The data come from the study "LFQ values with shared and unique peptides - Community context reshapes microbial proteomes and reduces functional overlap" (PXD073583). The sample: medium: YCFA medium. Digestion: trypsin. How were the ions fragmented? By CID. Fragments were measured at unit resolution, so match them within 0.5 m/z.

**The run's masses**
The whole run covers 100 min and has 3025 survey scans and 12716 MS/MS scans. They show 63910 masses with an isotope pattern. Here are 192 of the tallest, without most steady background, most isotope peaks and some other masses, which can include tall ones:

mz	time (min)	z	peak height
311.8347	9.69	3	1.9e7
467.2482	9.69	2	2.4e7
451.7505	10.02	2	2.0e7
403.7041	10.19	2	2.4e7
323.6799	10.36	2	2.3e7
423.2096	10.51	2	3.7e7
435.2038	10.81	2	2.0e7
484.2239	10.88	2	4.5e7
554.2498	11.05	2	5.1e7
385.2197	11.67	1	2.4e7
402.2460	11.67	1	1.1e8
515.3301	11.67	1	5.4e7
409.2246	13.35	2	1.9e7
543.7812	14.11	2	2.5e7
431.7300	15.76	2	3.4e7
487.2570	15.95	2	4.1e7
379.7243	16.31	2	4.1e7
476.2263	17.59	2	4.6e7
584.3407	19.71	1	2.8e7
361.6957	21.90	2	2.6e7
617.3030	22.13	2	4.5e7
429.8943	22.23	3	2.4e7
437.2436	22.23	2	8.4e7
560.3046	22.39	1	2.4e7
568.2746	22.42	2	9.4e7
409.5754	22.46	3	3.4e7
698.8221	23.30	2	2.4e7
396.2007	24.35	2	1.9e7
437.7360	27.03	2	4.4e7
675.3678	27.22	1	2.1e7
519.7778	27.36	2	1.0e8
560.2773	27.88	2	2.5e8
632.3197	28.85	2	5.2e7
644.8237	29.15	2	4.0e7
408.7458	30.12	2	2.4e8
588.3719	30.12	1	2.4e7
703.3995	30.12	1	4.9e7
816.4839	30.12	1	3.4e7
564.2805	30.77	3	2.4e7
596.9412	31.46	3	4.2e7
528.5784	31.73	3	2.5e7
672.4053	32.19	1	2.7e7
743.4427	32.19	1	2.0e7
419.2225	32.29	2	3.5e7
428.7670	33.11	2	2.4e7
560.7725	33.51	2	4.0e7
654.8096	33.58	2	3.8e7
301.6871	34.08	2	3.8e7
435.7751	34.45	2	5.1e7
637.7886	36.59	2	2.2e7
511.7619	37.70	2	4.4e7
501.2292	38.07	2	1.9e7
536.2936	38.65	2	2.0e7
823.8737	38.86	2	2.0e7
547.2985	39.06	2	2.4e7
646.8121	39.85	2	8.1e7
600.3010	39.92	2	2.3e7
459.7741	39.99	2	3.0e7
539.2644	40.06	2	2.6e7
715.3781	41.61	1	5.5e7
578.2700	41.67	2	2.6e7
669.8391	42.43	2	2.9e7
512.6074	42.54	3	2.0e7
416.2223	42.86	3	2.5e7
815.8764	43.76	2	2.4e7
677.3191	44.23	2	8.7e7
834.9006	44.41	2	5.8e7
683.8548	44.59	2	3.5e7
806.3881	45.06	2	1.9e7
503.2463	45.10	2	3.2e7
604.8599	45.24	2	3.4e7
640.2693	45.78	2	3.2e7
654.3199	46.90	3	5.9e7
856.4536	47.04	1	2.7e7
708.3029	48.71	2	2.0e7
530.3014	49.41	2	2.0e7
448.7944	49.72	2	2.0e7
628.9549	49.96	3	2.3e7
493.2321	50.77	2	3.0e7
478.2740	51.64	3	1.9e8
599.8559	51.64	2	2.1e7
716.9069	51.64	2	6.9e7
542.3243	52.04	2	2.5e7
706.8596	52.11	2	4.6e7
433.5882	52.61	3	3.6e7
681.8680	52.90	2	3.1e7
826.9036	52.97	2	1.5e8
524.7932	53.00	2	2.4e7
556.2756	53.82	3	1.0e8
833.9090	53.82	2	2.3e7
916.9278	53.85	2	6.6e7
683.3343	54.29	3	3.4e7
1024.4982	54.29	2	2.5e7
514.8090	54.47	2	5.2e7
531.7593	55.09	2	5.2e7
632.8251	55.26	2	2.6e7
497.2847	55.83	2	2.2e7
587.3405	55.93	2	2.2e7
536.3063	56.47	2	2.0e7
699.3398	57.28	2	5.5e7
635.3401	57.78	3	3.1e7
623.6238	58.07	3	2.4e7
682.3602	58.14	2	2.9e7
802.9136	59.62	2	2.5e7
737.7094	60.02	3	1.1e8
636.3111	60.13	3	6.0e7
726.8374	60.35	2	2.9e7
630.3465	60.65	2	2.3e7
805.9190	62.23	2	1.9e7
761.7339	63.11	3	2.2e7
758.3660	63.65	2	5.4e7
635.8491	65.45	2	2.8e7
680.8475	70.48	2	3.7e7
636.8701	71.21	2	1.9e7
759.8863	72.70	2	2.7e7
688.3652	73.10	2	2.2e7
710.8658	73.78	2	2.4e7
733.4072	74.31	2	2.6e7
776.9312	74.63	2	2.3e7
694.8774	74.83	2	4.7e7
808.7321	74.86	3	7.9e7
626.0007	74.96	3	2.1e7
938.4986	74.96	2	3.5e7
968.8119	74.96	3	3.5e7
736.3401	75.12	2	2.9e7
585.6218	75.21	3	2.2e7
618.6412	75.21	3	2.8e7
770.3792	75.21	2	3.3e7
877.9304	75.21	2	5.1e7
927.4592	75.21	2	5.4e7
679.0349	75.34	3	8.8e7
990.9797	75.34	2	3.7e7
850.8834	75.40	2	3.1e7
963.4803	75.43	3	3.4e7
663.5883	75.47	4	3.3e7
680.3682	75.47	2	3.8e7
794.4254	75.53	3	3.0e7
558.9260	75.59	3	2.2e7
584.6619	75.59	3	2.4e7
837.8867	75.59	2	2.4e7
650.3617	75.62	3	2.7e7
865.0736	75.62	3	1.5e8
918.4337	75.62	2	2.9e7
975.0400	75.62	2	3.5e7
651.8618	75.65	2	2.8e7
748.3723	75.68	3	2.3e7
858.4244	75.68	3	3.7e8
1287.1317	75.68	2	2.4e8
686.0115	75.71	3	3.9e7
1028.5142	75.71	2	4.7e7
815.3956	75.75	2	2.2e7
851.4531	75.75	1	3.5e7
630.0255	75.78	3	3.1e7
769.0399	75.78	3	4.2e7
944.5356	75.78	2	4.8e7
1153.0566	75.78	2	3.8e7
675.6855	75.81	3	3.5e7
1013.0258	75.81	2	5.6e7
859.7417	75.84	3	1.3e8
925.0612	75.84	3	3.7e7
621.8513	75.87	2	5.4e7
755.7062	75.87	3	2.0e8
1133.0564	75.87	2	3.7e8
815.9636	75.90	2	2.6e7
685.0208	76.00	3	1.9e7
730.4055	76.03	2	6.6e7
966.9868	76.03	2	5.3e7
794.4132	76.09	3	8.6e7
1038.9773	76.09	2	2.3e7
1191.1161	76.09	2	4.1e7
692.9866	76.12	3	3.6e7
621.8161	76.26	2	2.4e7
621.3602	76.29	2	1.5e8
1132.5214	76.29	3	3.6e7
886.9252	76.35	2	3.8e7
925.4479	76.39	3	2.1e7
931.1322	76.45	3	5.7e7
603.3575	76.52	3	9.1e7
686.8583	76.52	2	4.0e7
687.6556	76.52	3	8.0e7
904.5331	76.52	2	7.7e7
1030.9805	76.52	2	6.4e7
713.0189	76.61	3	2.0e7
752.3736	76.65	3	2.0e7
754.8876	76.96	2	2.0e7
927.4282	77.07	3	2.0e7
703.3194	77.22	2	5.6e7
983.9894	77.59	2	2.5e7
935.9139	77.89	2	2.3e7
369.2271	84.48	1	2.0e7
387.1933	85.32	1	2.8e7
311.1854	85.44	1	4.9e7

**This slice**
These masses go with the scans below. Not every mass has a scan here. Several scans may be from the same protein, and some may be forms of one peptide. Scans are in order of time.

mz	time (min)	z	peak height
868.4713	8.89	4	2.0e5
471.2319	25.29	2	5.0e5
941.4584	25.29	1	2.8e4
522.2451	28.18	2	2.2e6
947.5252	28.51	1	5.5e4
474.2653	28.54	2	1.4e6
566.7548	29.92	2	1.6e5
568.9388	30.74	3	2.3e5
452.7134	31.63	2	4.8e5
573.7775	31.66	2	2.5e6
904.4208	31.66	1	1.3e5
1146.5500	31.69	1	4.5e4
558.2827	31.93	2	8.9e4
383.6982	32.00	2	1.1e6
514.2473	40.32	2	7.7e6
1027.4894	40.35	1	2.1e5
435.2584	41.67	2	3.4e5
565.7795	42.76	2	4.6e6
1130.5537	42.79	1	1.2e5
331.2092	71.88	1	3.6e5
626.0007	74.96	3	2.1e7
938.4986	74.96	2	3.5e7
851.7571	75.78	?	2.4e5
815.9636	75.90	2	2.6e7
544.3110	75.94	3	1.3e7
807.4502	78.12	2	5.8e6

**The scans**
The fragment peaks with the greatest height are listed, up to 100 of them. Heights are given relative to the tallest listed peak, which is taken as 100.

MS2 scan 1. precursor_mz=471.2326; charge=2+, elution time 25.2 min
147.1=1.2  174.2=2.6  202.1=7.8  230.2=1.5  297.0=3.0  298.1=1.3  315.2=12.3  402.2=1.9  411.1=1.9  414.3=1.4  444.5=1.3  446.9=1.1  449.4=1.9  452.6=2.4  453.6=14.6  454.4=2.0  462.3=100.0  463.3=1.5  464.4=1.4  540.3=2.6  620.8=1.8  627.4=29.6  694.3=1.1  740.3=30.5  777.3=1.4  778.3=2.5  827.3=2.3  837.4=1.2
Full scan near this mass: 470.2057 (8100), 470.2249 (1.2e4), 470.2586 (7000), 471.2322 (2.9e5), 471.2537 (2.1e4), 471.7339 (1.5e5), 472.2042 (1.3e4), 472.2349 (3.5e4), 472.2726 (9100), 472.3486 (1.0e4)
Assigned peaks: 147.1 (y1 +K) | 540.3 (y4 +EYT) | 627.4 (y5 +S) | 740.3 (y6 +L) | 827.3 (y7 +S) | 202.1 (b2 +NS) | 315.2 (b3 +L) | 297.0 (b3-H2O) | 778.3 (b7-NH3) | 174.2 (a2) | 462.3 (prec-H2O++)
Matches:
1. NSLSEYTK, probability 0.99
Source protein: ATP synthase subunit alpha (atpA, A0A1M6BYB3, Butyrivibrio fibrisolvens)

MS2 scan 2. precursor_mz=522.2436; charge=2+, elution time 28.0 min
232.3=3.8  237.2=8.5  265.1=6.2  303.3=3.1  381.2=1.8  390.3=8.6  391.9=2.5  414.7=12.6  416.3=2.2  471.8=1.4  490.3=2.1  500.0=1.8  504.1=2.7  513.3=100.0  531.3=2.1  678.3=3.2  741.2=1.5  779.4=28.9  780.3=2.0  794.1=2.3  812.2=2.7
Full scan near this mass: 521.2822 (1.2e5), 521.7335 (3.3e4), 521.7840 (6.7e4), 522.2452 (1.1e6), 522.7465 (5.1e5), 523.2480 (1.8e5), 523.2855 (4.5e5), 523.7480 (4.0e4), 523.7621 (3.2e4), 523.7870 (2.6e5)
Assigned peaks: 232.3 (y2 +GR) | 303.3 (y3 +A) | 416.3 (y4 +L) | 531.3 (y5 +D) | 678.3 (y6 +M[Oxidation]) | 779.4 (y7 +T) | 390.3 (y7++) | 265.1 (b2 +TY) | 741.2 (b6) | 237.2 (a2) | 780.3 (y7 isotope)
Matches:
1. TYTM[Oxidation]DLAGR, probability 0.99
Source protein: Polyribonucleotide nucleotidyltransferase (pnp, A0A1M6CEG3, Butyrivibrio fibrisolvens)

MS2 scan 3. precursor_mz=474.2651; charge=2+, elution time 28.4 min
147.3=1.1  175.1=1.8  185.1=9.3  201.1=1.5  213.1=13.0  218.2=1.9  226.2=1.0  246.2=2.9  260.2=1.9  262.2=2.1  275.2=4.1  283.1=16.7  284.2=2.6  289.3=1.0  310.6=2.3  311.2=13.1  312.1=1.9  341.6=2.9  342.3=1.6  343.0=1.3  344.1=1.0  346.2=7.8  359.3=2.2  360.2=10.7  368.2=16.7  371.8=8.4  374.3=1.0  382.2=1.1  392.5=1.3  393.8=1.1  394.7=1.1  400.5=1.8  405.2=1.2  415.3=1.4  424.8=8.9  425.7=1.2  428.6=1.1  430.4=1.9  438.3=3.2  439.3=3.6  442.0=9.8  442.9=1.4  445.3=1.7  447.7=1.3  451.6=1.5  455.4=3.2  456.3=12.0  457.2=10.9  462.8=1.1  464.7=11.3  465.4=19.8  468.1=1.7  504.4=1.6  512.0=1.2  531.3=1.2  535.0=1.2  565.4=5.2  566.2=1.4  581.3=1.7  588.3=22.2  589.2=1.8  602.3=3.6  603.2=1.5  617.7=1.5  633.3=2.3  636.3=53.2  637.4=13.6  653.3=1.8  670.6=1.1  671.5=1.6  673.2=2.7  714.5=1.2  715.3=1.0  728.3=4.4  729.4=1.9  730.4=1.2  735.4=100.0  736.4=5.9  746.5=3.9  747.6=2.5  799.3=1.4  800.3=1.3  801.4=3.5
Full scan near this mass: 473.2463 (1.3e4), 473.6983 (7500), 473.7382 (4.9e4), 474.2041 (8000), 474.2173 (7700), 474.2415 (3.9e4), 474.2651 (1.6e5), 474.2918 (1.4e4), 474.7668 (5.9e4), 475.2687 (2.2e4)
Assigned peaks: 275.2 (y3 +GAK) | 346.2 (y4 +A) | 588.3 (y6 +IE) | 735.4 (y7 +M[Oxidation]) | 368.2 (y7++) | 424.8 (y8++ +I) | 213.1 (b2 +VI) | 360.2 (b3 +M[Oxidation]) | 602.3 (b5 +IE) | 673.2 (b6 +A) | 801.4 (b8 +GA) | 185.1 (a2) | 465.4 (prec-H2O++) | 589.2 (y6 isotope) | 603.2 (b5 isotope) | 736.4 (y7 isotope)
Matches:
1. VIM[Oxidation]IEAGAK, probability 0.99
Source protein: Polyribonucleotide nucleotidyltransferase (pnp, A0A1M6CEG3, Butyrivibrio fibrisolvens)

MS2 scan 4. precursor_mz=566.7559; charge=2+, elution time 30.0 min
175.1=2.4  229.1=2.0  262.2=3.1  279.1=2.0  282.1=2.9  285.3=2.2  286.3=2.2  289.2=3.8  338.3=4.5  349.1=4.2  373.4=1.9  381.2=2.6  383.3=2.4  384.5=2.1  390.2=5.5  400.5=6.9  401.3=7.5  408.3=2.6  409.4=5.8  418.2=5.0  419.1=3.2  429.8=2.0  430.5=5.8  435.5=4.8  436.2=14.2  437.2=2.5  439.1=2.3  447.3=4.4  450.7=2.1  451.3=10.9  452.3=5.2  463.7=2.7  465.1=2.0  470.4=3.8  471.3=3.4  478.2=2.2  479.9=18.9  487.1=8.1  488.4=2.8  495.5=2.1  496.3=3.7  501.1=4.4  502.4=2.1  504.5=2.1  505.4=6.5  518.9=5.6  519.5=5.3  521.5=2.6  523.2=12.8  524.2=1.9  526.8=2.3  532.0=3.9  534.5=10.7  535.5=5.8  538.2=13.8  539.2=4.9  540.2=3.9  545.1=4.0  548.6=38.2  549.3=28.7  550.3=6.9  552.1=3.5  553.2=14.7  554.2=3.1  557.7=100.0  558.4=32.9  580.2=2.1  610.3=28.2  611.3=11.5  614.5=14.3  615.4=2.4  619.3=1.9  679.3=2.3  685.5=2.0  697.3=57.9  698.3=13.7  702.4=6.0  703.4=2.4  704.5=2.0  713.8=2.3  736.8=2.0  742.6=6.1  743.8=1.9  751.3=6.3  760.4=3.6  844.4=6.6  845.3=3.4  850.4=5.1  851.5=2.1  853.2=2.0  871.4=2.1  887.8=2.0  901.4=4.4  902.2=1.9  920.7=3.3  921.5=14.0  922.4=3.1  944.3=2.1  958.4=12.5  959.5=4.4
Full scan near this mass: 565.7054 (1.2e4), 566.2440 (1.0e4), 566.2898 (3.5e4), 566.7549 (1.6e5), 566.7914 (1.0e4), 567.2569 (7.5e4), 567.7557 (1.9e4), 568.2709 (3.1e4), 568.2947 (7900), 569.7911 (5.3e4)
Assigned peaks: none made
Matches: not identified

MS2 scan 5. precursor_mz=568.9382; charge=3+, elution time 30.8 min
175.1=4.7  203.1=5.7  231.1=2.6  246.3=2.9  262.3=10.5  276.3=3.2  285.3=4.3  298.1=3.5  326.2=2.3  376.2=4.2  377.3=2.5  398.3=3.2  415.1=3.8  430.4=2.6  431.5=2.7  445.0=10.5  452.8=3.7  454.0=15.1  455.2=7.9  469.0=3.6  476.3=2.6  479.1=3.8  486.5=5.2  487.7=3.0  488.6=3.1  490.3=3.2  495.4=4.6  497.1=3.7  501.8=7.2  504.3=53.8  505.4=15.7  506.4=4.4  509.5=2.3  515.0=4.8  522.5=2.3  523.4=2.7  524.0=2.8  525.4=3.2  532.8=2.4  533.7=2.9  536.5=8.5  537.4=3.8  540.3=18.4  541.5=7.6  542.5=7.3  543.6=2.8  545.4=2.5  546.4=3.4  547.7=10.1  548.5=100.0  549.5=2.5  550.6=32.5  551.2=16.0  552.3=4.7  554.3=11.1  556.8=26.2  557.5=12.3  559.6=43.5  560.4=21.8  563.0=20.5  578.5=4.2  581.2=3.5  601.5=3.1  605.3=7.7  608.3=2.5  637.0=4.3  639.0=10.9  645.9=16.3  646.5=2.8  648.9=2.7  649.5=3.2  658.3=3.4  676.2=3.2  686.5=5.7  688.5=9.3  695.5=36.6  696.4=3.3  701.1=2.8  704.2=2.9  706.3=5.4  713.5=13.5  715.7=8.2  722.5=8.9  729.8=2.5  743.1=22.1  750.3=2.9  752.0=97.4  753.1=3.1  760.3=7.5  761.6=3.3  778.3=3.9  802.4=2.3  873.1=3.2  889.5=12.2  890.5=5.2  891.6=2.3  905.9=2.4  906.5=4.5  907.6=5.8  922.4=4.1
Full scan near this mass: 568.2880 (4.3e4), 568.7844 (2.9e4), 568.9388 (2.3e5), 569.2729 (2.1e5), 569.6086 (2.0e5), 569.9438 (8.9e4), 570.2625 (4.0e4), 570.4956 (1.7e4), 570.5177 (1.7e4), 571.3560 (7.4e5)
Assigned peaks: none made
Matches: no peptide assigned

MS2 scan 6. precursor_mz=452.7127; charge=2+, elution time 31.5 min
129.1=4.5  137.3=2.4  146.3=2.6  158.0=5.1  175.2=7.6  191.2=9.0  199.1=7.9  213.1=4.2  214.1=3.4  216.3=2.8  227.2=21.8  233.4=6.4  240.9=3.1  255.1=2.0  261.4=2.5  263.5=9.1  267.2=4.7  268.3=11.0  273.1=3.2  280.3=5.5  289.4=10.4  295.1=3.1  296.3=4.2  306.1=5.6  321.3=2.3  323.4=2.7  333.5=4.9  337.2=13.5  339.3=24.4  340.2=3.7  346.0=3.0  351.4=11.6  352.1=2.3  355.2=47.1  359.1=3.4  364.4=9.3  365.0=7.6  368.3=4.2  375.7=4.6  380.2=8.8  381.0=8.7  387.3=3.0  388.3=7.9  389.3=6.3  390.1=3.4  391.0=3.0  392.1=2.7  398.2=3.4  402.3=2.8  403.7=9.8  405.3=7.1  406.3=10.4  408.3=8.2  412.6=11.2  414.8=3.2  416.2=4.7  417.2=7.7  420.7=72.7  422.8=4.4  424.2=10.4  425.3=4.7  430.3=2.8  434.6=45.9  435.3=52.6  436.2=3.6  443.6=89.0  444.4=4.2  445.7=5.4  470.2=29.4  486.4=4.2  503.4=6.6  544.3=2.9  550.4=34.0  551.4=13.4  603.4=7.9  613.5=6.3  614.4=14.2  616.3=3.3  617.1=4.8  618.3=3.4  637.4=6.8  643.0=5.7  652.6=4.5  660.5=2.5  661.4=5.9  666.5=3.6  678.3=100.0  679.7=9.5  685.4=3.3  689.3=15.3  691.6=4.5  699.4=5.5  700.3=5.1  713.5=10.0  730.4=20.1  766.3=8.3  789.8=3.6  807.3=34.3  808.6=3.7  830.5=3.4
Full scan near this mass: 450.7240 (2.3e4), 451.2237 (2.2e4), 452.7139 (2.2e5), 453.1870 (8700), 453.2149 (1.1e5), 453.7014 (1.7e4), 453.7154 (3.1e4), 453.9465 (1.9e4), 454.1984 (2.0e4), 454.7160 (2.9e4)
Assigned peaks: 175.2 (y1 +R) | 435.3 (y3 +M[Oxidation]I) | 550.4 (y4 +D) | 678.3 (y5 +Q) | 807.3 (y6 +E) | 227.2 (b2 +PE) | 355.2 (b3 +Q) | 470.2 (b4 +D) | 730.4 (b6 +M[Oxidation]I) | 661.4 (y5-NH3) | 337.2 (b3-H2O) | 199.1 (a2) | 443.6 (prec-H2O++) | 436.2 (y3 isotope) | 551.4 (y4 isotope)
Matches:
1. PEQDM[Oxidation]IR, probability 0.99
Source protein: Polyribonucleotide nucleotidyltransferase (pnp, A0A1M6CEG3, Butyrivibrio fibrisolvens)

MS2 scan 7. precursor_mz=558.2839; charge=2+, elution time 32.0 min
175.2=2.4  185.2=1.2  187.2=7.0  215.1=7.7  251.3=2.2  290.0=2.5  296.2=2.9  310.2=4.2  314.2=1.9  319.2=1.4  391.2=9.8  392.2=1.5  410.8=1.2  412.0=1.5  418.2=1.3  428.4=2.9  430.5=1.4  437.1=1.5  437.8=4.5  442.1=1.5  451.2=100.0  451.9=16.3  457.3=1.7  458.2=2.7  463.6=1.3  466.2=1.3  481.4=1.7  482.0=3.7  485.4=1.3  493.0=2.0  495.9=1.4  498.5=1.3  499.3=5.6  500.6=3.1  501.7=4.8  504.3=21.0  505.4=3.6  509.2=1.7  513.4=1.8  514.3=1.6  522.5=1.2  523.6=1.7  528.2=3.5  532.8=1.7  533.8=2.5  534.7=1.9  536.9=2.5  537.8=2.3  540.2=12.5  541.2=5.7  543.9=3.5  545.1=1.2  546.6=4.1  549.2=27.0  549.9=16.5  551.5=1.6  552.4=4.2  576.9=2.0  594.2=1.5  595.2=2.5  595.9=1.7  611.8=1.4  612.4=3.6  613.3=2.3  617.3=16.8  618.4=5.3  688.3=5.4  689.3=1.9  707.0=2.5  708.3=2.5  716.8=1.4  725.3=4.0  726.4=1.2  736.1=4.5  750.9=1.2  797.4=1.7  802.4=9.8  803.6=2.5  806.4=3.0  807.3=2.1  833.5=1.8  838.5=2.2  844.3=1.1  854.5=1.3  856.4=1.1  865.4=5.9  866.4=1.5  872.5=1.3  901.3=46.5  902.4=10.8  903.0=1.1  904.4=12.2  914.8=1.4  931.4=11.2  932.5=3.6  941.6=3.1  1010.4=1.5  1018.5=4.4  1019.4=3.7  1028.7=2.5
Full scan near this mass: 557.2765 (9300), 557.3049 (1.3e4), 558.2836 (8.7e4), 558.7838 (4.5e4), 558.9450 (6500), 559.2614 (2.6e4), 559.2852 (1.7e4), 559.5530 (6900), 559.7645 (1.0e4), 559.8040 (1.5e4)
Assigned peaks: 175.2 (y1 +R) | 290.0 (y2 +D) | 391.2 (y3 +T) | 504.3 (y4 +L) | 617.3 (y5 +I) | 688.3 (y6 +A) | 802.4 (y7 +N) | 931.4 (y8 +E) | 1018.5 (y9 +S) | 499.3 (b5) | 612.4 (b6 +I) | 725.3 (b7 +L) | 941.6 (b9 +TD) | 296.2 (b3-H2O) | 595.2 (b6-NH3) | 708.3 (b7-NH3) | 549.2 (prec-H2O++) | 392.2 (y3 isotope) | 505.4 (y4 isotope) | 618.4 (y5 isotope) | 689.3 (y6 isotope) | 726.4 (b7 isotope) | 803.6 (y7 isotope) | 932.5 (y8 isotope)
Matches:
1. PSENAILTDR, probability 0.90
Source protein: Polyribonucleotide nucleotidyltransferase (pnp, A0A1M6CEG3, Butyrivibrio fibrisolvens)

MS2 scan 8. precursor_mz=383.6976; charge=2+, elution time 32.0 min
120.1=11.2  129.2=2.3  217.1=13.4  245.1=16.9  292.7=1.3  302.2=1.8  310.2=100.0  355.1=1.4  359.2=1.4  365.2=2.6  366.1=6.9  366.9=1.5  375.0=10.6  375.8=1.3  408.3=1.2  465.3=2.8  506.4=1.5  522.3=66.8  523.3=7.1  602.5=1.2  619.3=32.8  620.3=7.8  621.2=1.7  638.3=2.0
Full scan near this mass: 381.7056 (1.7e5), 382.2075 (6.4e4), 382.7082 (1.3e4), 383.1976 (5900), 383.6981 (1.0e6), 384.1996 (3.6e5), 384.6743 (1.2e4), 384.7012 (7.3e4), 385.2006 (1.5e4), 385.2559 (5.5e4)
Assigned peaks: 408.3 (y3 +FNK) | 465.3 (y4 +G) | 522.3 (y5 +G) | 619.3 (y6 +P) | 310.2 (y6++) | 245.1 (b2 +FP) | 302.2 (b3 +G) | 359.2 (b4 +G) | 620.3 (b6 +FN) | 129.2 (y1-H2O) | 217.1 (a2) | 375.0 (prec-H2O++) | 523.3 (y5 isotope) | 621.2 (b6 isotope)
Matches:
1. FPGGFNK, probability 0.99
Source protein: Polyribonucleotide nucleotidyltransferase (pnp, A0A1M6CEG3, Butyrivibrio fibrisolvens)

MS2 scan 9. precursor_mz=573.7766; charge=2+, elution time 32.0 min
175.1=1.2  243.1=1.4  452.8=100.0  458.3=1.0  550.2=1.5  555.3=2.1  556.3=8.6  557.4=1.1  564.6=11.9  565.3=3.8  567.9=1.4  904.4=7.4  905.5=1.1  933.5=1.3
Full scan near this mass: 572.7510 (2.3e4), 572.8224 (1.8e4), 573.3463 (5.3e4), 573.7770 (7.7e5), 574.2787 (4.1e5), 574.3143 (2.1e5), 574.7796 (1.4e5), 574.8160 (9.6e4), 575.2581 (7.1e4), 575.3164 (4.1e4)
Assigned peaks: 175.1 (y1 +R) | 904.4 (y7) | 452.8 (y7++) | 243.1 (b2 +EI) | 564.6 (prec-H2O++) | 905.5 (y7 isotope)
Matches:
1. EIPEQDM[Oxidation]IR, probability 0.90
Source protein: Polyribonucleotide nucleotidyltransferase (pnp, A0A1M6CEG3, Butyrivibrio fibrisolvens)

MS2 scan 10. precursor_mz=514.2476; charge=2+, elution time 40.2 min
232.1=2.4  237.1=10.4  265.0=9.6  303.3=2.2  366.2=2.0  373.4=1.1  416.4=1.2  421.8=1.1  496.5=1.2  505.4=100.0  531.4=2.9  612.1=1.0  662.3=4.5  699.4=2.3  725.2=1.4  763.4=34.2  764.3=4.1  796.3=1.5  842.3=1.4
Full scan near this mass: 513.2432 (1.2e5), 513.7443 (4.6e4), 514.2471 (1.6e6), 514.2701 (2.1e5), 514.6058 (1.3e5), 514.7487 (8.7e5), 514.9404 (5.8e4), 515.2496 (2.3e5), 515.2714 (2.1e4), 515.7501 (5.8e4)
Relative to scan 2, the neutral mass is about 15.99 Da lighter. Recurring here: that scan's b2, y2, y3 and y5. Moved by the same mass: that scan's y6 to 662.3, y7 to 763.4.
Assigned peaks: 232.1 (y2 +GR) | 303.3 (y3 +A) | 531.4 (y5 +DL) | 662.3 (y6 +M) | 763.4 (y7 +T) | 265.0 (b2 +TY) | 366.2 (b3 +T) | 237.1 (a2) | 505.4 (prec-H2O++) | 764.3 (y7 isotope)
Matches:
1. TYTMDLAGR, probability 0.99
Source protein: Polyribonucleotide nucleotidyltransferase (pnp, A0A1M6CEG3, Butyrivibrio fibrisolvens)

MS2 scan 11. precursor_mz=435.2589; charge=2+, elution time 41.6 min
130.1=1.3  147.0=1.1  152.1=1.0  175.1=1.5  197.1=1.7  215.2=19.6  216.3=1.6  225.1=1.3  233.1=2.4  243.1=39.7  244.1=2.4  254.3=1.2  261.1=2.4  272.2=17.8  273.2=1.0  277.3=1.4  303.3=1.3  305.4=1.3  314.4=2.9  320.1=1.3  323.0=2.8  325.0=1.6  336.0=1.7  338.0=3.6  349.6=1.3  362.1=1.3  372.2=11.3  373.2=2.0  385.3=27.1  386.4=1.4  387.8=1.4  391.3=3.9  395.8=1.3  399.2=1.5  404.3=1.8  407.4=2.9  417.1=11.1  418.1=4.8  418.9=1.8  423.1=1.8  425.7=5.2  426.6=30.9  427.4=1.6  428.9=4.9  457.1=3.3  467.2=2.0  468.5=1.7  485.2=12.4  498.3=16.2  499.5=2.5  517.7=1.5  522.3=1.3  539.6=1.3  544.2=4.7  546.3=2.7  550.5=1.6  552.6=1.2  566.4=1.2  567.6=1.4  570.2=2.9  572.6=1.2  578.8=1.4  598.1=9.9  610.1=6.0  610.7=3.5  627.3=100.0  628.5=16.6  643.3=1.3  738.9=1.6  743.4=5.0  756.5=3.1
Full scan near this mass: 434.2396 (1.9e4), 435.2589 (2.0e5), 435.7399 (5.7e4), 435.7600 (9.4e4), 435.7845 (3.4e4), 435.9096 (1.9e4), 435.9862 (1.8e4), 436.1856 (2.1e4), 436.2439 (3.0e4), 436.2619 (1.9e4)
Assigned peaks: 272.2 (y2 +PR) | 385.3 (y3 +L) | 498.3 (y4 +L) | 627.3 (y5 +E) | 314.4 (y5++) | 243.1 (b2 +EI) | 372.2 (b3 +E) | 485.2 (b4 +L) | 215.2 (a2) | 426.6 (prec-H2O++) | 373.2 (b3 isotope) | 386.4 (y3 isotope) | 499.5 (y4 isotope) | 628.5 (y5 isotope)
Matches:
1. EIELLPR, probability 0.98
Source protein: DUF3575 domain-containing protein (E7101_04930, A0A9D5P0P8, Xylanibacter ruminicola)

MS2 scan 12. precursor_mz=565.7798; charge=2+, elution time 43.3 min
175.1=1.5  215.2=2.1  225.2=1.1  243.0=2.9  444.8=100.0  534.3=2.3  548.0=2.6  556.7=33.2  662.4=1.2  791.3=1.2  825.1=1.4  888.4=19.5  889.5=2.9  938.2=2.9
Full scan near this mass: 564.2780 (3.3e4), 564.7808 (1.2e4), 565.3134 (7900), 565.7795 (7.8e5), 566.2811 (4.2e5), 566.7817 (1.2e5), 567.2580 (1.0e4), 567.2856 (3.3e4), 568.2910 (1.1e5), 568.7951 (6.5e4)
Relative to scan 9, the neutral mass is about 15.99 Da lighter. Shared peaks include that scan's b2 and y1. Shifted by that mass, divided by the ion's charge: that scan's y7 to 888.4, y7++ to 444.8.
Assigned peaks: 175.1 (y1 +R) | 534.3 (y4 +DMI) | 791.3 (y6 +EQ) | 888.4 (y7 +P) | 444.8 (y7++) | 243.0 (b2 +EI) | 225.2 (b2-H2O) | 215.2 (a2) | 556.7 (prec-H2O++) | 889.5 (y7 isotope)
Matches:
1. EIPEQDMIR, probability 0.99
Source protein: Polyribonucleotide nucleotidyltransferase (pnp, A0A1M6CEG3, Butyrivibrio fibrisolvens)

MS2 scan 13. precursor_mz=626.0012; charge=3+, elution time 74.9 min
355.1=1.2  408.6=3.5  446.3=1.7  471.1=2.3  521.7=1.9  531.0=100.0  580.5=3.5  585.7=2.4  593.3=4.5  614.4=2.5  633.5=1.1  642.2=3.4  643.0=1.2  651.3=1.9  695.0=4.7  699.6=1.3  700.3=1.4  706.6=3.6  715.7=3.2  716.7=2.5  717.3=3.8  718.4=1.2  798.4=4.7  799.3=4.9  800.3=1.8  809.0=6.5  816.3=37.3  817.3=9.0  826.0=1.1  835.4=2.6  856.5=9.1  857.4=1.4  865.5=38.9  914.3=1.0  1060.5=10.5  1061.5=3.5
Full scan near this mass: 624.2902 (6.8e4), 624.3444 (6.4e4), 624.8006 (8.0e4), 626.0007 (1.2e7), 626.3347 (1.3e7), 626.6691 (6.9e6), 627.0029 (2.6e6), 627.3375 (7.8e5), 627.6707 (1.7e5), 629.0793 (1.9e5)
Assigned peaks: 593.3 (y5) | 835.4 (y7 +EI) | 1060.5 (y9 +PQ) | 531.0 (y9++) | 580.5 (y10++ +V) | 695.0 (y13++ +SAA) | 717.3 (b7) | 816.3 (b8 +V) | 408.6 (b8++) | 585.7 (b11++ +PQE) | 809.0 (b15++) | 865.5 (b16++ +I) | 471.1 (b4-NH3) | 798.4 (b8-H2O) | 856.5 (b16-H2O++) | 718.4 (b7 isotope) | 817.3 (b8 isotope) | 1061.5 (y9 isotope)
Matches:
1. QPYVSAAVPQEIFDAIK, probability 0.99
Source protein: Polyribonucleotide nucleotidyltransferase (pnp, A0A1M6CEG3, Butyrivibrio fibrisolvens)

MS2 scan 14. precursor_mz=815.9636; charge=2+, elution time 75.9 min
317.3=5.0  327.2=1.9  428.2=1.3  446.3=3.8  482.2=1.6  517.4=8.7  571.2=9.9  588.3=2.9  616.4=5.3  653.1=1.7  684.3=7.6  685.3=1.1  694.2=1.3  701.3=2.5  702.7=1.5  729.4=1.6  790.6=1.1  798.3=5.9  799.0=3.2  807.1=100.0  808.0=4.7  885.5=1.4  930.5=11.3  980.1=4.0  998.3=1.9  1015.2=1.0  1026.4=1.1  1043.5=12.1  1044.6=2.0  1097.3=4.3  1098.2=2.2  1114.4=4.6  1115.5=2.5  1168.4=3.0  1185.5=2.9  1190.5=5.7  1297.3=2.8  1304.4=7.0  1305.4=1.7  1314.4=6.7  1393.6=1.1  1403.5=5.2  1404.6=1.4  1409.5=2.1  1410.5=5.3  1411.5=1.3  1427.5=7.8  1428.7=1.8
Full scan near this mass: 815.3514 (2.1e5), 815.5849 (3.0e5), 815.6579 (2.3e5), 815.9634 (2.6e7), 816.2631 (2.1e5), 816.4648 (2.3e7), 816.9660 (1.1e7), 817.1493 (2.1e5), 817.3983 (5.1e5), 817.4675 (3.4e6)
Assigned peaks: 317.3 (y3 +IGK) | 446.3 (y4 +E) | 517.4 (y5 +A) | 616.4 (y6 +V) | 930.5 (y9 +NSI) | 1043.5 (y10 +I) | 1190.5 (y11 +F) | 1304.4 (y12 +N) | 1403.5 (y13 +V) | 588.3 (b5) | 701.3 (b6 +I) | 1114.4 (b10) | 1185.5 (b11 +A) | 1314.4 (b12 +E) | 1427.5 (b13 +I) | 571.2 (b5-NH3) | 684.3 (b6-NH3) | 1168.4 (b11-NH3) | 1409.5 (b13-H2O) | 1410.5 (b13-NH3) | 807.1 (prec-H2O++) | 685.3 (b6-NH3 isotope) | 1044.6 (y10 isotope) | 1115.5 (b10 isotope) | 1305.4 (y12 isotope) | 1404.6 (y13 isotope) | 1411.5 (b13-NH3 isotope)
Matches:
1. QVVNFINSIVAEIGK, probability 0.99
Source protein: Polyribonucleotide nucleotidyltransferase (pnp, A0A1M6CEG3, Butyrivibrio fibrisolvens)

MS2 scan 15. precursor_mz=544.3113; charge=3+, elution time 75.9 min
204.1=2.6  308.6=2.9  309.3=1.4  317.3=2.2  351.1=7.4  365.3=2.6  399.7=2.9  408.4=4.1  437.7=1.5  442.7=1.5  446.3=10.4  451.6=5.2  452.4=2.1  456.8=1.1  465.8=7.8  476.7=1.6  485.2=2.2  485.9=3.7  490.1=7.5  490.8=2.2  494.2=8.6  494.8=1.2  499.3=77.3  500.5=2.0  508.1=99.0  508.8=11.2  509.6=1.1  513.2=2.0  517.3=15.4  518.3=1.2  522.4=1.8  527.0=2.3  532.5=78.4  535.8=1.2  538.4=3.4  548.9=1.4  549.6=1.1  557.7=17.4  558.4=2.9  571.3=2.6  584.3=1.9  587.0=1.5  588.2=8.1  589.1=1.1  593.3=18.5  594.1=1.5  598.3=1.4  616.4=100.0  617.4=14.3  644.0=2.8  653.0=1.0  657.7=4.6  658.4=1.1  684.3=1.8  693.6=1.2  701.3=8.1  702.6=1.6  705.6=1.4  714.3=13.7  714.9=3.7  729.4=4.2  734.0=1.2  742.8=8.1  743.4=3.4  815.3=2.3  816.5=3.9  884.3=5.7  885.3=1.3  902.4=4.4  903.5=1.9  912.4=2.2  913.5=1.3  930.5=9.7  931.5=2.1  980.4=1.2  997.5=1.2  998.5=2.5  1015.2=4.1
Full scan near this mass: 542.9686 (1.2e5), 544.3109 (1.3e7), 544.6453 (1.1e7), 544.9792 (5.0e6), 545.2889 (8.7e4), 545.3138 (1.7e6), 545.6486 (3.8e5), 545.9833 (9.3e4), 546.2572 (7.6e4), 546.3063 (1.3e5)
The same neutral mass as scan 14, in a different charge state and at about the same time. Shared peaks include that scan's b5, b6, y4, y5, y6 and y9.
Assigned peaks: 204.1 (y2 +GK) | 446.3 (y4 +EI) | 517.3 (y5 +A) | 616.4 (y6 +V) | 308.6 (y6++) | 729.4 (y7 +I) | 365.3 (y7++) | 816.5 (y8 +S) | 930.5 (y9 +N) | 465.8 (y9++) | 588.2 (b5) | 701.3 (b6 +I) | 815.3 (b7 +N) | 902.4 (b8 +S) | 451.6 (b8++) | 508.1 (b9++ +I) | 557.7 (b10++ +V) | 593.3 (b11++ +A) | 714.3 (b13++ +EI) | 912.4 (y9-H2O) | 571.3 (b5-NH3) | 998.5 (b9-NH3) | 499.3 (b9-H2O++ or y5-H2O) | 742.8 (b14++ or y14-H2O++) | 518.3 (y5 isotope) | 589.1 (b5 isotope) | 617.4 (y6 isotope) | 903.5 (b8 isotope) | 913.5 (y9-H2O isotope) | 931.5 (y9 isotope)
Matches:
1. QVVNFINSIVAEIGK, probability 0.99
Source protein: Polyribonucleotide nucleotidyltransferase (pnp, A0A1M6CEG3, Butyrivibrio fibrisolvens)

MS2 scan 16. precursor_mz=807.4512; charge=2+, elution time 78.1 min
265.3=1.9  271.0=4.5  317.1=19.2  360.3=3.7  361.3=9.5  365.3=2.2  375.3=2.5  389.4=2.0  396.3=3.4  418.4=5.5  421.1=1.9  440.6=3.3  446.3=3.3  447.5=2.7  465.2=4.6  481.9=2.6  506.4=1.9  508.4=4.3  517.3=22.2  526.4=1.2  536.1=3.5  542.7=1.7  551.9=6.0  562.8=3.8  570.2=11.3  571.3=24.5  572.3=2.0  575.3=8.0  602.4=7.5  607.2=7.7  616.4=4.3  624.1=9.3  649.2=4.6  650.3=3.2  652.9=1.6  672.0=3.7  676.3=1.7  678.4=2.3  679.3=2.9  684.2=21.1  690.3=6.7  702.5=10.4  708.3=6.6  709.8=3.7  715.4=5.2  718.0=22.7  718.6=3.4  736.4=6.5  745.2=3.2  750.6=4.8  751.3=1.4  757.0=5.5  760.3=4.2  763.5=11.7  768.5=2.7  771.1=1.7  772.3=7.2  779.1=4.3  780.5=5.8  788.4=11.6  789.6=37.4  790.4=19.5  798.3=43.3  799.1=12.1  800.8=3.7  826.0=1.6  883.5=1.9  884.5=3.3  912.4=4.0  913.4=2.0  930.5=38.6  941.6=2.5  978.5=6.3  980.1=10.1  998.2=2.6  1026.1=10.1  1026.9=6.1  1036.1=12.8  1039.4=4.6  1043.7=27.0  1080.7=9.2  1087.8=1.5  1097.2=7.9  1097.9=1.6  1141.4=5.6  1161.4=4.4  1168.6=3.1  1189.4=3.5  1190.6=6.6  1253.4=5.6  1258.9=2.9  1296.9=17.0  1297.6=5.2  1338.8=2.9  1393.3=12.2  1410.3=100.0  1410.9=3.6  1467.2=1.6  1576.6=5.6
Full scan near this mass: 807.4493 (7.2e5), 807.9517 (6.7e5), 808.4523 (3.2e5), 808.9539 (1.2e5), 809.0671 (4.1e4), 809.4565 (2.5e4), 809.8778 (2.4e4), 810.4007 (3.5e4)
Against scan 15, this peptide measures about 17.02 Da lighter. The peaks in common include scan 15's y4, y5, y6, y7++ and y9. Shifted by that mass: that scan's b5 to 571.3, b6 to 684.2.
Assigned peaks: 317.1 (y3 +IGK) | 446.3 (y4 +E) | 517.3 (y5 +A) | 616.4 (y6 +V) | 365.3 (y7++ +I) | 930.5 (y9 +NS) | 1043.7 (y10 +I) | 1190.6 (y11 +F) | 702.5 (y13++ +VN) | 571.3 (b5) | 684.2 (b6 +I) | 1168.6 (b11) | 1297.6 (b12 +E) | 1410.9 (b13 +I) | 912.4 (y9-H2O) | 780.5 (b7-H2O) | 1080.7 (b10-NH3) | 396.3 (a4) | 572.3 (b5 isotope)
Matches:
1. [Gln->pyro-Glu]-QVVNFINSIVAEIGK, probability 0.99
Source protein: Polyribonucleotide nucleotidyltransferase (pnp, A0A1M6CEG3, Butyrivibrio fibrisolvens)

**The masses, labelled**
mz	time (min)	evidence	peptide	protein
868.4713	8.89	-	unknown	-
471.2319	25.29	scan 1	NSLSEYTK	atpA
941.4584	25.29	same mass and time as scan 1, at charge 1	NSLSEYTK	atpA
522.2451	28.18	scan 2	TYTM[Oxidation]DLAGR	pnp
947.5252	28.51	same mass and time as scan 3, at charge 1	VIM[Oxidation]IEAGAK	pnp
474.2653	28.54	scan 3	VIM[Oxidation]IEAGAK	pnp
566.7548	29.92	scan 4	unknown	-
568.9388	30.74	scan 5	unknown	-
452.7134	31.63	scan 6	PEQDM[Oxidation]IR	pnp
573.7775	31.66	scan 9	EIPEQDM[Oxidation]IR	pnp
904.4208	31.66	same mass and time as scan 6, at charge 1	PEQDM[Oxidation]IR	pnp
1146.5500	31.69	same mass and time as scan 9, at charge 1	EIPEQDM[Oxidation]IR	pnp
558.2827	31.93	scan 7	PSENAILTDR	pnp
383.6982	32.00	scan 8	FPGGFNK	pnp
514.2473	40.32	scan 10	TYTMDLAGR	pnp
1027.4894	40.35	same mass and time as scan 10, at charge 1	TYTMDLAGR	pnp
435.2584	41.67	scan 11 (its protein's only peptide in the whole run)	EIELLPR	DUF3575 domain-containing protein (A0A9D5P0P8) (rests on one peptide)
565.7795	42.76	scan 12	EIPEQDMIR	pnp
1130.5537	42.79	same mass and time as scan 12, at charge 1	EIPEQDMIR	pnp
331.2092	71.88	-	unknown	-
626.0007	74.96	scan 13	QPYVSAAVPQEIFDAIK	pnp
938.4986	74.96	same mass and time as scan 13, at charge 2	QPYVSAAVPQEIFDAIK	pnp
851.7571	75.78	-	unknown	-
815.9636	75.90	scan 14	QVVNFINSIVAEIGK	pnp
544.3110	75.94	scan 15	QVVNFINSIVAEIGK	pnp
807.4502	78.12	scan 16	[Gln->pyro-Glu]-QVVNFINSIVAEIGK	pnp

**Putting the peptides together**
- Scans 2, 3, 6, 7, 8, 9, 10, 12, 13, 14, 15 and 16: 8 peptides of Polyribonucleotide nucleotidyltransferase (pnp, A0A1M6CEG3, Butyrivibrio fibrisolvens). These scans cover residues 4-12, 71-77, 82-91, 184-201, 212-226 and 229-245 of its 698 residues.